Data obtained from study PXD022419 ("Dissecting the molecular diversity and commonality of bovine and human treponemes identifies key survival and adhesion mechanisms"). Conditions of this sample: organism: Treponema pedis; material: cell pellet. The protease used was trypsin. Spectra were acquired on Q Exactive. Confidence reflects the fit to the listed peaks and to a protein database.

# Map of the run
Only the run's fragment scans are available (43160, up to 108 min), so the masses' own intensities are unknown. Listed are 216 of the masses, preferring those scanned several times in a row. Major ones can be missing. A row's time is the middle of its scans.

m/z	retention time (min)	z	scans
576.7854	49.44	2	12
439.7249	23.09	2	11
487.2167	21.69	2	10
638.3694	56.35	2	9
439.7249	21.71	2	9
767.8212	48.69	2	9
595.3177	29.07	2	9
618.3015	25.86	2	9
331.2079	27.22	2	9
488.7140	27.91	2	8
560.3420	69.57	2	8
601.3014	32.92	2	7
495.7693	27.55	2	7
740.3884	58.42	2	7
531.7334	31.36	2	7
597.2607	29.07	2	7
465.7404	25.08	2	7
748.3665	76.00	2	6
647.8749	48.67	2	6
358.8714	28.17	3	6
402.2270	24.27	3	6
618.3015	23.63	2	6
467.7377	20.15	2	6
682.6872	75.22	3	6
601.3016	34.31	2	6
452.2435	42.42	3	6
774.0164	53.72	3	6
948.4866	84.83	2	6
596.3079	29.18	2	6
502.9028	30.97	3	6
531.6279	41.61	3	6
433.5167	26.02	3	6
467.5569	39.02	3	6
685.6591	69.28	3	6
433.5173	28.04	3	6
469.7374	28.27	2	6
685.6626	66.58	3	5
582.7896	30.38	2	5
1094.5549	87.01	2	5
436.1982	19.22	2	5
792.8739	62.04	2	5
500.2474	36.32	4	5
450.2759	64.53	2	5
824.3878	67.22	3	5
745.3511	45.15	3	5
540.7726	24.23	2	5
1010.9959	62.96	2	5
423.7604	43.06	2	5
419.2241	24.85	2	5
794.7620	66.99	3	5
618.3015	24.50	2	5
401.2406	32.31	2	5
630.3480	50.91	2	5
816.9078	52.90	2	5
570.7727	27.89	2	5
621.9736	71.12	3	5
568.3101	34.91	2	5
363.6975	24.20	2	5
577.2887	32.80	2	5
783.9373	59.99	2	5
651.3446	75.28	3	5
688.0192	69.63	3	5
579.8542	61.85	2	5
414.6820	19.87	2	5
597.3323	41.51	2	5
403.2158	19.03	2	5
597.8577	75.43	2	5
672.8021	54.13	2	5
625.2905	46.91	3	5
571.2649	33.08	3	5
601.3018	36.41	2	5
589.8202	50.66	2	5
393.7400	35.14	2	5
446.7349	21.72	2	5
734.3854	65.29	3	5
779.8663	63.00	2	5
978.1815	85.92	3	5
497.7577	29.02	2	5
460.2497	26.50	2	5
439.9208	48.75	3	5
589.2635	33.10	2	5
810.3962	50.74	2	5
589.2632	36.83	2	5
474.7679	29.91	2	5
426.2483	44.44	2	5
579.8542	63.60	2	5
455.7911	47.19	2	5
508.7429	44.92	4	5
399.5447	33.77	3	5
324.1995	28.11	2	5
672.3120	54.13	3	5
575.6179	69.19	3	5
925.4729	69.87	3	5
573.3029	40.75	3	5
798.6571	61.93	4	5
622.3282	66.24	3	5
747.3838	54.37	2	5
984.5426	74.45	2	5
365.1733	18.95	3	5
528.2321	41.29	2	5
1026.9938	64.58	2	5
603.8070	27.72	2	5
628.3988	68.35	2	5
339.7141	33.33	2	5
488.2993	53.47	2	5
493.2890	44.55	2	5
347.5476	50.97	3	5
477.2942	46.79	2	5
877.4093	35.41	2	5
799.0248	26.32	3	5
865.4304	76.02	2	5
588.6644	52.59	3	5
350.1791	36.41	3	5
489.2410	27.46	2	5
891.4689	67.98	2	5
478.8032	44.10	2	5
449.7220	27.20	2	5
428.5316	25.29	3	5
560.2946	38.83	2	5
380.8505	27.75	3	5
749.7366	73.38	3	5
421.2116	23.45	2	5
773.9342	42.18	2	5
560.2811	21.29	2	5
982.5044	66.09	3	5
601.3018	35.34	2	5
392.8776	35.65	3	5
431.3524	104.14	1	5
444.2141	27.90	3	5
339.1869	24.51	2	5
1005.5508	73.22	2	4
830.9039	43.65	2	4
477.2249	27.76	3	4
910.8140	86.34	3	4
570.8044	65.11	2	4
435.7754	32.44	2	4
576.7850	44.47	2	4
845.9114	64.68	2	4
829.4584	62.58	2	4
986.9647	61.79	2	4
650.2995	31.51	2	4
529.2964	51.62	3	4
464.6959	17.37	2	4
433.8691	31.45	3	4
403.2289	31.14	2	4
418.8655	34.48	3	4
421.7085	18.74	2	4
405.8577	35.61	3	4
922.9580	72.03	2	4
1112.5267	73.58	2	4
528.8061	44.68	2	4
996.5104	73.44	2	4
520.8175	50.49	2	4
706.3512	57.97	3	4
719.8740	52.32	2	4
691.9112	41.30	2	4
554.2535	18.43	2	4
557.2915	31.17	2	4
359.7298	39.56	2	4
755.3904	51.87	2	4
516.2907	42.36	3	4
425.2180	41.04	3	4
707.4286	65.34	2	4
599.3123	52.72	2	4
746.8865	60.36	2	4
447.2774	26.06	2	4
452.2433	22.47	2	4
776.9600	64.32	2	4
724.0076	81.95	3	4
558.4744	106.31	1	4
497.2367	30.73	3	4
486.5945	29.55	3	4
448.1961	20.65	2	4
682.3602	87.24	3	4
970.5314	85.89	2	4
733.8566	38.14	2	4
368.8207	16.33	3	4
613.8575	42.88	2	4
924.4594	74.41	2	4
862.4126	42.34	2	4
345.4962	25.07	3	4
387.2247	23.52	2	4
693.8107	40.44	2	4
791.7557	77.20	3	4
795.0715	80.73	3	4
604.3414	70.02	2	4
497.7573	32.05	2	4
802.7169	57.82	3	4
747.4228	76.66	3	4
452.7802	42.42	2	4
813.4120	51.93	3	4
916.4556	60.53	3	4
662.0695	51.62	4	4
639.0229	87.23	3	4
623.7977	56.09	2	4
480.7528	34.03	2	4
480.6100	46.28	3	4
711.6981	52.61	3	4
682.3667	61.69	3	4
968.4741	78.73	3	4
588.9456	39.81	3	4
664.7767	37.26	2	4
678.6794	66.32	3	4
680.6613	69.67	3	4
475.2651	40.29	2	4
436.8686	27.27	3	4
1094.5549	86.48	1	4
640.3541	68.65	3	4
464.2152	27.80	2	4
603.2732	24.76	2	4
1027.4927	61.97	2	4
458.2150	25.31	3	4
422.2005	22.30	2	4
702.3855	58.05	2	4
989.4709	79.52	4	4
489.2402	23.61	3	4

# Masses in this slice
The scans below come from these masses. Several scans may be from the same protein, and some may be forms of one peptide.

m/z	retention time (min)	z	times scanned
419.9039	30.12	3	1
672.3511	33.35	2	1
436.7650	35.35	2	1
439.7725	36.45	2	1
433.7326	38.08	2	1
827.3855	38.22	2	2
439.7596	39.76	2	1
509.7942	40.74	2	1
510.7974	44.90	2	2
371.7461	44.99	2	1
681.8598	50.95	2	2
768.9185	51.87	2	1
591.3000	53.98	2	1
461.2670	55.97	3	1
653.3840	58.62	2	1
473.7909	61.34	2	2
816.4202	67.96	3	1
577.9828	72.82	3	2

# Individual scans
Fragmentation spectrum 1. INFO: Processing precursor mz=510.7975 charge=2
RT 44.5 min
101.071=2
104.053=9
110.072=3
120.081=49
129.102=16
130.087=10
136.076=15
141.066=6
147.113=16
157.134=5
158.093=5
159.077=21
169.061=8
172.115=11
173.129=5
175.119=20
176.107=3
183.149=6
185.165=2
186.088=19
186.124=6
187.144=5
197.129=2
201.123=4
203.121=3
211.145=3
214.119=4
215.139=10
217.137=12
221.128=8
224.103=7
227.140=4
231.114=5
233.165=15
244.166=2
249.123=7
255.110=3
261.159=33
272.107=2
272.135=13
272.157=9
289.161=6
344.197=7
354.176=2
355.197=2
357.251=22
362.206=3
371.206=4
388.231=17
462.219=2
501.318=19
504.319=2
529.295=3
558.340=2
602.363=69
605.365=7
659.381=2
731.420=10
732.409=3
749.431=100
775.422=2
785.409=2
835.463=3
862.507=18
Peptide candidates: {"SAIFTIVNR": "99%"}
Interpreted peaks: Imm-F (120.081), b2-H2O (141.066), y1-NH3 (158.093), b2 (159.077), y1 (175.119), int VN-CO (186.124), int TI-CO (187.144), int TI-H2O (197.129), int VN (214.119), int TI (215.139), int FT-CO (221.128), int FT-H2O (231.114), int IF-CO (233.165), a3 (244.166), int FT (249.123), int IF (261.159), y2-NH3 (272.135), b3 (272.157), y2 (289.161), int IFT-H2O (344.197), int IFT (362.206), y3-NH3 (371.206), y3 (388.231), y4 (501.318), y5 (602.363), y6-H2O (731.420), y6-NH3 (732.409), y6 (749.431), y7 (862.507)

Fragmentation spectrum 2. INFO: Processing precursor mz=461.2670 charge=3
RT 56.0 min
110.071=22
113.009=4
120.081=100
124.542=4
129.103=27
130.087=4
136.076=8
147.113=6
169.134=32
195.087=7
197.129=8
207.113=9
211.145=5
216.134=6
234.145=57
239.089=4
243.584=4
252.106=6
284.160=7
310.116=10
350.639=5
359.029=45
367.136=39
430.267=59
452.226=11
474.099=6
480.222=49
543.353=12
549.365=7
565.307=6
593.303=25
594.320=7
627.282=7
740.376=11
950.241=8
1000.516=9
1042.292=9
Peptide candidates: {"DGHGILFVLPVSK": "99%"}
Interpreted peaks: Imm-H (110.071), Imm-F (120.081), y1-H2O (129.103), y1-NH3 (130.087), y1 (147.113), int PV-CO (169.134), int GH (195.087), int PV (197.129), int LP (211.145), y2-H2O (216.134), y2 (234.145), int PVS (284.160), b3 (310.116), b4 (367.136), y4 (430.267), a5 (452.226), b5 (480.222), y5 (543.353), a6 (565.307), b6 (593.303), b7 (740.376)

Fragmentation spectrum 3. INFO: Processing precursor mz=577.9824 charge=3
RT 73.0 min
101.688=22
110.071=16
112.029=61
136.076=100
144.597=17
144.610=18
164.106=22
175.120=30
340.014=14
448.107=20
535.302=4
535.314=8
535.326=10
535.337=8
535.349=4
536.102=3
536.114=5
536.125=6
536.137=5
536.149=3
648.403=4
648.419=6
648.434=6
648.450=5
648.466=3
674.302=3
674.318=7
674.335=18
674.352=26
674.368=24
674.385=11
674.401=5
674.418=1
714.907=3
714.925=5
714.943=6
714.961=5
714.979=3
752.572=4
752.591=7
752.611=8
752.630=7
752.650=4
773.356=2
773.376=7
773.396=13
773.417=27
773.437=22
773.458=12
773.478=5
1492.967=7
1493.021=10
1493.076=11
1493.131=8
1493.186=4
Peptide candidates: unknown

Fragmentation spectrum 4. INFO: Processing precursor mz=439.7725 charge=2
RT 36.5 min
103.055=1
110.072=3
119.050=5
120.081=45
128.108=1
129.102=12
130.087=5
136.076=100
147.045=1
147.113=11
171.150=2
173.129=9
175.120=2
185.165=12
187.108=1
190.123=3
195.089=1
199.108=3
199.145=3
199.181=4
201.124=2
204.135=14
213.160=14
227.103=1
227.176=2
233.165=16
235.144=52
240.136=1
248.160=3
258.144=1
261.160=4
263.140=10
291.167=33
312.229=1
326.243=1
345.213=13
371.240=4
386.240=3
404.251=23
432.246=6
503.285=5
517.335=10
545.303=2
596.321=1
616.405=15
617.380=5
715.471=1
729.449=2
Peptide candidates: {"YVVILSGK": "99%"}
Interpreted peaks: y1-H2O (129.102), y1-NH3 (130.087), Imm-Y (136.076), y1 (147.113), int VV-CO (171.150), int LS-CO (173.129), int VI-CO (185.165), y2-NH3 (187.108), int VV (199.145), int IL-CO (199.181), int LS (201.124), y2 (204.135), int VI (213.160), int IL (227.176), a2 (235.144), int LSG-H2O (240.136), int LSG (258.144), b2 (263.140), y3 (291.167), int VVI (312.229), int VIL (326.243), y4-H2O (386.240), y4 (404.251), y5 (517.335), y6 (616.405), y7 (715.471)

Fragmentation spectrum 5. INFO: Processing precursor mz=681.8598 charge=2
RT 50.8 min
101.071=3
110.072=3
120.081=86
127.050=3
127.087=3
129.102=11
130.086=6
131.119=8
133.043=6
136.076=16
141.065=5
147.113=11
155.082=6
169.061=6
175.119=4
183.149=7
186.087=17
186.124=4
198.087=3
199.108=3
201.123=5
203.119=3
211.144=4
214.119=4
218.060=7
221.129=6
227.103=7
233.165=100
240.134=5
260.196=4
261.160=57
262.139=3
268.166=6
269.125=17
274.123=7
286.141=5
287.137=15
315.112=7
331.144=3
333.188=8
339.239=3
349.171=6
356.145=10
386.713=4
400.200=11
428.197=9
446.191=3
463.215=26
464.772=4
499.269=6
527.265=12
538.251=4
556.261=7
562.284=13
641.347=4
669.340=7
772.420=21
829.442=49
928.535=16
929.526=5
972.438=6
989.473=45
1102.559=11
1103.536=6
Peptide candidates: {"LFIC(+57.02)GPLVNSDK": "99%"}
Interpreted peaks: Imm-F (120.081), int GP-CO (127.087), y1-H2O (129.102), y1-NH3 (130.086), Imm-C(cam) (133.043), y1 (147.113), int GP (155.082), int PL-CO (183.149), int VN-CO (186.124), int PL (211.144), int VN (214.119), int C(+57.02)G (218.060), a2 (233.165), b2 (261.160), y2 (262.139), int GPL (268.166), int IC(+57.02) (274.123), int C(+57.02)GP (315.112), int IC(+57.02)G (331.144), y3 (349.171), y7(2+) (386.713), int IC(+57.02)GP (428.197), y4-NH3 (446.191), y4 (463.215), y5 (562.284), y7 (772.420), y8 (829.442), y9-NH3 (972.438), y9 (989.473), y10 (1102.559)

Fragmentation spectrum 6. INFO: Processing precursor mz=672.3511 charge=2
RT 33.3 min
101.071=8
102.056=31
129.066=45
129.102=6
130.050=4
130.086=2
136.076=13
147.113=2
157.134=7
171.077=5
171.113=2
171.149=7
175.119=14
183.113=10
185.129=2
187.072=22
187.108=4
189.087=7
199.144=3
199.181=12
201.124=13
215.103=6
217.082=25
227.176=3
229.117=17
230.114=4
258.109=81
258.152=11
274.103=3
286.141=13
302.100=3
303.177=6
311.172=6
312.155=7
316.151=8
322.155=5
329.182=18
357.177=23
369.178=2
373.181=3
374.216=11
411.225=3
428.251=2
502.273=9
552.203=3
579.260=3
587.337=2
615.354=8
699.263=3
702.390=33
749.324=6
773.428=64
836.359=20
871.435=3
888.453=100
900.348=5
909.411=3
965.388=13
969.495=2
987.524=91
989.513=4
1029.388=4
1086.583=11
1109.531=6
Peptide candidates: {"AGEVVDASLQAGAR": "99%"}
Interpreted peaks: a2 (101.071), Imm-E (102.056), b2 (129.066), int VV-CO (171.149), y1 (175.119), int SL-H2O (183.113), int GE (187.072), int VD-CO (187.108), int VV (199.144), int SL (201.124), int VD (215.103), int EV (229.117), a3 (230.114), b3 (258.109), int DAS (274.103), int GEV (286.141), y3 (303.177), a4 (329.182), b4 (357.177), y4 (374.216), y5 (502.273), y6 (615.354), y7 (702.390), y8 (773.428), y9-NH3 (871.435), y9 (888.453), y10 (987.524), y11 (1086.583)

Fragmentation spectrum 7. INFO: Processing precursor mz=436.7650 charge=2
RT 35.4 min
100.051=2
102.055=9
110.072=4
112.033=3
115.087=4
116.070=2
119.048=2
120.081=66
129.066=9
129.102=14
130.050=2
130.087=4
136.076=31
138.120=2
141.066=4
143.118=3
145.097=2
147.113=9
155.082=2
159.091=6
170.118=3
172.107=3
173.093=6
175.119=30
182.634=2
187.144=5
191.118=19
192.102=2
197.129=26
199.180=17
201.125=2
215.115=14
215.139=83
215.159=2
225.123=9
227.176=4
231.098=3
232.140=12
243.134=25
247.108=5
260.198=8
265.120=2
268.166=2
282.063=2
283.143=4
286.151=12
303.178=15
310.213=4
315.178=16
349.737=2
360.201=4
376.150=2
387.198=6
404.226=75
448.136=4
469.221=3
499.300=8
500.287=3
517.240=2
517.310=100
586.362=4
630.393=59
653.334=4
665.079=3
Peptide candidates: {"ELILTAGR": "99%"}
Interpreted peaks: a1 (102.055), int AG (129.066), int TA-CO (145.097), int TA-H2O (155.082), int TA (173.093), y1 (175.119), int LI-CO (199.180), y2-NH3 (215.115), a2 (215.139), b2-H2O (225.123), int LI (227.176), y2 (232.140), b2 (243.134), y3-NH3 (286.151), y3 (303.178), y4-NH3 (387.198), y4 (404.226), y5-H2O (499.300), y5-NH3 (500.287), y5 (517.310), y6 (630.393)

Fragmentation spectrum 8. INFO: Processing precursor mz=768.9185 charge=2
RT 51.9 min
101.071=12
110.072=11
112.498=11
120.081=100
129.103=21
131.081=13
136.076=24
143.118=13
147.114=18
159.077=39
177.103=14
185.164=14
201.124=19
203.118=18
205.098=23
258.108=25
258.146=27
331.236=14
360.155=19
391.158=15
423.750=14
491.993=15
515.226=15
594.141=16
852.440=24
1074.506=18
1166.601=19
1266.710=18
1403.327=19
Peptide candidates: {"SAVISNISFSAEALK": "90%"}
Interpreted peaks: Imm-F (120.081), y1-H2O (129.103), a2 (131.081), y1 (147.114), b2 (159.077), int IS (201.124), b3 (258.146), y3 (331.236), y8 (852.440), y11 (1166.601)

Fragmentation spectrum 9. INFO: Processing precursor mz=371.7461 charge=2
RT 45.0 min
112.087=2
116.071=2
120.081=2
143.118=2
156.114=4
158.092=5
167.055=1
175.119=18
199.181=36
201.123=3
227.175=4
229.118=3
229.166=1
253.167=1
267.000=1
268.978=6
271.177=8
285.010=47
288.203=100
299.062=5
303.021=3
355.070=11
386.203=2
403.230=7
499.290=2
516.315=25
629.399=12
Peptide candidates: {"LLINAAK": "40%", "LLLNAAK": "40%"}
I/L variants: identical fragment masses.
Interpreted peaks, assuming the first: a2 (199.181), y2-NH3 (201.123), b2 (227.175), y3-H2O (271.177), y4-NH3 (386.203), y4 (403.230), y5-NH3 (499.290), y5 (516.315), y6 (629.399)

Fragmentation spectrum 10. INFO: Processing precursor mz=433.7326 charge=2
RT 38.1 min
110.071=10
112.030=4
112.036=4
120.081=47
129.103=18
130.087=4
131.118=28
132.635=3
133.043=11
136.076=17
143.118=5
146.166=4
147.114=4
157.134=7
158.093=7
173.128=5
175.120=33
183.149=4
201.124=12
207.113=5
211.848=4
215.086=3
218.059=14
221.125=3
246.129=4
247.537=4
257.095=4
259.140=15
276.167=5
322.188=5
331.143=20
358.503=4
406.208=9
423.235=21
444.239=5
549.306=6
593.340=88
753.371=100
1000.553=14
Peptide candidates: {"IC(+57.02)GLFTR": "99%"}
Interpreted peaks: Imm-F (120.081), Imm-C(cam) (133.043), y1-NH3 (158.093), y1 (175.120), int C(+57.02)G (218.059), a2 (246.129), y2-NH3 (259.140), y2 (276.167), b3 (331.143), y3-NH3 (406.208), y3 (423.235), y5 (593.340), y6 (753.371)

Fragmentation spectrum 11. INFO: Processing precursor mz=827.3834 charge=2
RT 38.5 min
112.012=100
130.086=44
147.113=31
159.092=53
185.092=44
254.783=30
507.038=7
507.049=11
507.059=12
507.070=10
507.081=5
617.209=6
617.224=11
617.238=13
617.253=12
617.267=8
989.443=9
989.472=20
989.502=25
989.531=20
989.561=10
Peptide candidates: unassigned

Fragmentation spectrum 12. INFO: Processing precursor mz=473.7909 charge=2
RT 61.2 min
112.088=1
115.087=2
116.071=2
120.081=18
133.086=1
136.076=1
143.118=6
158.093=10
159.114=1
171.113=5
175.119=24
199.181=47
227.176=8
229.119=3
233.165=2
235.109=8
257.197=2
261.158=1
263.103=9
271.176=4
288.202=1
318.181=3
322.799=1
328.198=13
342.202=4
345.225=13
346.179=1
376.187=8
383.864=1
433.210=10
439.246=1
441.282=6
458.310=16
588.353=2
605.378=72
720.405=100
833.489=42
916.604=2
Peptide candidates: {"ILDFLGIR": "99%"}
Interpreted peaks: Imm-R-NH3 (112.088), Imm-F (120.081), int LG-CO (143.118), y1-NH3 (158.093), int LG (171.113), y1 (175.119), a2 (199.181), b2 (227.176), int LD (229.119), int FL-CO (233.165), int DF-CO (235.109), int FL (261.158), int DF (263.103), y2-NH3 (271.176), y2 (288.202), int FLG (318.181), y3-NH3 (328.198), b3 (342.202), y3 (345.225), int LDF (376.187), int DFLG (433.210), y4-NH3 (441.282), y4 (458.310), y5-NH3 (588.353), y5 (605.378), y6 (720.405), y7 (833.489)

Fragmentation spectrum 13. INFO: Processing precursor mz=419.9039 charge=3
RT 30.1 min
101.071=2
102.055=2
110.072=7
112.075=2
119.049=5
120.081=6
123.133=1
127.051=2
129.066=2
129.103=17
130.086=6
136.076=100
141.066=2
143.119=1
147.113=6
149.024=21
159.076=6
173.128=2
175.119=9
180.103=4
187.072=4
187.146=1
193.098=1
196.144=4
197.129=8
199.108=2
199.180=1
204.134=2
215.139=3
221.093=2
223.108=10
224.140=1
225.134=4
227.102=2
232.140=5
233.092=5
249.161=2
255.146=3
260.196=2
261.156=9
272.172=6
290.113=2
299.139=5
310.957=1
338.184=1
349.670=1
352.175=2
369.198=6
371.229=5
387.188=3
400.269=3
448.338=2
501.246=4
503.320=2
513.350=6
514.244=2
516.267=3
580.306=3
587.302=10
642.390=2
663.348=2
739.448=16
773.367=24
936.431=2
Peptide candidates: {"QIYNPEIKPR": "99%"}
Interpreted peaks: a1 (101.071), Imm-E (102.055), Imm-Y (136.076), y1 (175.119), b2-H2O (224.140), y2-NH3 (255.146), y2 (272.172), int EIK (371.229), y3 (400.269), b4-H2O (501.246), y4 (513.350), y5 (642.390), y6 (739.448)

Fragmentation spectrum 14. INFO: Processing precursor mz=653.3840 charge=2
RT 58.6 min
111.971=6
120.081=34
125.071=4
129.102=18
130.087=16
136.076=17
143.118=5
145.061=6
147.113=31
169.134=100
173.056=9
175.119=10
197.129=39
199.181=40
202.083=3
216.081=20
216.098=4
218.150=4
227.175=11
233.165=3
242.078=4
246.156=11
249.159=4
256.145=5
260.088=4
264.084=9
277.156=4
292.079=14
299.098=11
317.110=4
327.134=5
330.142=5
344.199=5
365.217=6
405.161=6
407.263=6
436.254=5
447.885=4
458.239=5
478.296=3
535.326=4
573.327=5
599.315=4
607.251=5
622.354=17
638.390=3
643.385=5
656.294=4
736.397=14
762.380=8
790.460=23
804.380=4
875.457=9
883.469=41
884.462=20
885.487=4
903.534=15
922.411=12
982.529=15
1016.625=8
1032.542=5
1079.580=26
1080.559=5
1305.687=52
Peptide candidates: {"ILPVFNSGAFIK": "99%"}
Interpreted peaks: Imm-F (120.081), y1-H2O (129.102), y1-NH3 (130.087), y1 (147.113), a2 (199.181), int SGA (216.098), b2 (227.175), int NSGA (330.142), int PVF (344.199), y3 (407.263), int PVFN (458.239), y4 (478.296), y5 (535.326), y6 (622.354), y7 (736.397), y8 (883.469), y9 (982.529), y10 (1079.580)
Another precursor seems to contribute: DGSGIIYYAFAK (2+), giving b2 (173.056), y2 (218.150), b3 (260.088), b4 (317.110), y3 (365.217), y4 (436.254), y5 (599.315), y6 (762.380)

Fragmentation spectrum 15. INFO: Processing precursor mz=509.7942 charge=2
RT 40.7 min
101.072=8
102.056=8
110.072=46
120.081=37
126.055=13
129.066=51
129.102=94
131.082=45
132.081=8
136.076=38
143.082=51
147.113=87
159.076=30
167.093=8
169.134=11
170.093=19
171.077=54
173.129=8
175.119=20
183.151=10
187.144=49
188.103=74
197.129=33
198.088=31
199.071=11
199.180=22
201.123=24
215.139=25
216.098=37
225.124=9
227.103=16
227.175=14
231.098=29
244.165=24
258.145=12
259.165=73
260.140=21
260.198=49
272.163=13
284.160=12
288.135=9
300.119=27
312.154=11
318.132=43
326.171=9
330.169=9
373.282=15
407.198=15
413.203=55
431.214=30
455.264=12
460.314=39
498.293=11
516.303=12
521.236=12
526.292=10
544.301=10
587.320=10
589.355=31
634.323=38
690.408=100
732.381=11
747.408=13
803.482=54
Peptide candidates: {"NTLTESLLK": "99%"}
Interpreted peaks: Imm-E (102.056), y1-H2O (129.102), y1 (147.113), a2 (188.103), b2-H2O (198.088), b2-NH3 (199.071), b2 (216.098), y2 (260.198), int TES-H2O (300.119), b3-NH3 (312.154), int TES (318.132), int ESL (330.169), y3 (373.282), b4-NH3 (413.203), int LTES (431.214), y4 (460.314), y5 (589.355), y6 (690.408), y7 (803.482)

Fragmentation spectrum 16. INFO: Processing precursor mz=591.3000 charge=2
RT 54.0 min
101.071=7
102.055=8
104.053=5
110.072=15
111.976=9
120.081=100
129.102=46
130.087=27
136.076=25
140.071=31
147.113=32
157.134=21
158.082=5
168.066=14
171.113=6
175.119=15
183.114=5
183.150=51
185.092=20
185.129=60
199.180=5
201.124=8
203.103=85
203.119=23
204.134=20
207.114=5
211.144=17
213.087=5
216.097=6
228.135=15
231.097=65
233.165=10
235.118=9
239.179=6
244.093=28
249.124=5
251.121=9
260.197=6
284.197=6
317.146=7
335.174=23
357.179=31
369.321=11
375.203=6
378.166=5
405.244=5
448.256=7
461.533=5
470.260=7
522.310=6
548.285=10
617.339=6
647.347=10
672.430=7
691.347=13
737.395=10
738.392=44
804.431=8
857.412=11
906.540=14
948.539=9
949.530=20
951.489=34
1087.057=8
Peptide candidates: {"TEFLNELMGK": "99%"}
Interpreted peaks: Imm-E (102.055), Imm-M (104.053), Imm-F (120.081), y1-H2O (129.102), y1-NH3 (130.087), y1 (147.113), a2 (203.103), y2 (204.134), b2-H2O (213.087), b2 (231.097), y3 (335.174), int LNE (357.179), int FLN (375.203), b3 (378.166), y4 (448.256), int LNEL (470.260), y6 (691.347), y7 (804.431), y8 (951.489)

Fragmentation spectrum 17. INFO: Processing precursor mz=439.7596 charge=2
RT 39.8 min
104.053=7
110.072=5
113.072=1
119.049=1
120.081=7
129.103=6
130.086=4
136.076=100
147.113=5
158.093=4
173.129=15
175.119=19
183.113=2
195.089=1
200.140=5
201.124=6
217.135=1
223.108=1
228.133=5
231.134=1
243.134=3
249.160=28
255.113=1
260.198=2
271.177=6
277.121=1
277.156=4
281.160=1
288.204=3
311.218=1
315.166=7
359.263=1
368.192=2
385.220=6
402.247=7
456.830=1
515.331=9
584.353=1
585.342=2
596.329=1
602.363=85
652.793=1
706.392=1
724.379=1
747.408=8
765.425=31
Peptide candidates: {"LYSLNLR": "75%", "IYSLNIR": "20%"}
I/L variants: identical fragment masses.
Interpreted peaks, assuming the first: Imm-Y (136.076), y1-NH3 (158.093), int SL-CO (173.129), y1 (175.119), int SL-H2O (183.113), int LN-CO (200.140), int SL (201.124), int LN (228.133), a2 (249.160), y2-NH3 (271.177), b2 (277.156), y2 (288.204), int SLN (315.166), y3-NH3 (385.220), y3 (402.247), y4 (515.331), y5-H2O (584.353), y5-NH3 (585.342), y5 (602.363), y6 (765.425)

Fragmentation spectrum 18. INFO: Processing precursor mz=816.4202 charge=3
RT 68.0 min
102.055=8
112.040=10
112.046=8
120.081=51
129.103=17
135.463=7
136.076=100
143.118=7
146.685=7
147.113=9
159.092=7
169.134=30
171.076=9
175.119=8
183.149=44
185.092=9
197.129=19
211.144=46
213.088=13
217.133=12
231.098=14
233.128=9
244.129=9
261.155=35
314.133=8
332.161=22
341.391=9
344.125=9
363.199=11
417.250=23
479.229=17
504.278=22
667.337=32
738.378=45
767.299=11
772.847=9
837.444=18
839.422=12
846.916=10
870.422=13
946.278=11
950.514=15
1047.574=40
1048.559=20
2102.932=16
Peptide candidates: {"FPYAIGYGLTETSPLVAYSGVNK": "90%"}
Interpreted peaks: Imm-E (102.055), Imm-F (120.081), y1-H2O (129.103), Imm-Y (136.076), y1 (147.113), int PL-CO (183.149), int SP (185.092), int PL (211.144), int TE-H2O (213.088), a2 (217.133), int TE (231.098), y2-NH3 (244.129), y2 (261.155), int PYA (332.161), y4 (417.250), b4 (479.229), y5 (504.278), y6 (667.337), y7 (738.378), y8 (837.444), y9 (950.514), y10 (1047.574)

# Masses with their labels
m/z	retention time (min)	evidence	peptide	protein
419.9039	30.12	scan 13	QIYNPEIKPR	Metal dependent phosphohydrolase (S6A8K2)
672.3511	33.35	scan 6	AGEVVDASLQAGAR	Nitrogen regulatory protein P-II (S6A9B3)
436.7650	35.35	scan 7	ELILTAGR	Nitrogen regulatory protein P-II (S6A9B3)
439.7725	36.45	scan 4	YVVILSGK	YCII-related domain-containing protein (S6A902)
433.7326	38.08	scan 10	IC(+57.02)GLFTR	Polyprenyl synthetase (S5ZVL3)
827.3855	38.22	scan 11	not assigned	-
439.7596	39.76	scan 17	LYSLNLR (I or L uncertain)	Polyprenyl synthetase (S5ZVL3)
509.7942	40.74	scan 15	NTLTESLLK	YCII-related domain-containing protein (S6A902)
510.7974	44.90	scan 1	SAIFTIVNR	Nitrogen regulatory protein P-II (S6A9B3)
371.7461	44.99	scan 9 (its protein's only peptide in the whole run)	LLINAAK (only a guess)	diguanylate cyclase (A0A1I3KB29), if the peptide is right (rests on one peptide)
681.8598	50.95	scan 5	LFIC(+57.02)GPLVNSDK	YCII-related domain-containing protein (S6A902)
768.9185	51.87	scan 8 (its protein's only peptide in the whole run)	SAVISNISFSAEALK	HAD superfamily hydrolase (S5ZWG2) (rests on one peptide)
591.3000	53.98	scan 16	TEFLNELMGK	Nitrogen regulatory protein P-II (S6A9B3)
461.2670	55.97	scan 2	DGHGILFVLPVSK	Nitrogen regulatory protein P-II (S6A9B3)
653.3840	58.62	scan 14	ILPVFNSGAFIK	AMP-binding protein (S5ZKT0)
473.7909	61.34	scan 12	ILDFLGIR	Nitrogen regulatory protein P-II (S6A9B3)
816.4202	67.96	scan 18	FPYAIGYGLTETSPLVAYSGVNK	AMP-binding protein (S5ZKT0)
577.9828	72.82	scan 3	not assigned	-

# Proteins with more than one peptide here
- Scans 1, 2, 6, 7, 12 and 16: 6 peptides of Nitrogen regulatory protein P-II (TPE_2802, S6A9B3, Treponema pedis). These scans cover residues 44-51, 56-73, 122-130, 133-146 and 201-213 of its 218 residues.
- Scans 4, 5 and 15: 3 peptides of YCII-related domain-containing protein (TPE_2250, S6A902, Treponema pedis). These scans cover residues 4-11, 14-22 and 37-48 of its 97 residues.
- Scans 10 and 17: 2 peptides of Polyprenyl synthetase (TPE_1866, S5ZVL3, Treponema pedis). These scans cover residues 154-160 and 274-280 of its 345 residues.
- Scans 14 and 18: 2 peptides of AMP-binding protein (TPE_0666, S5ZKT0, Treponema pedis). These scans cover residues 267-278 and 329-351 of its 577 residues.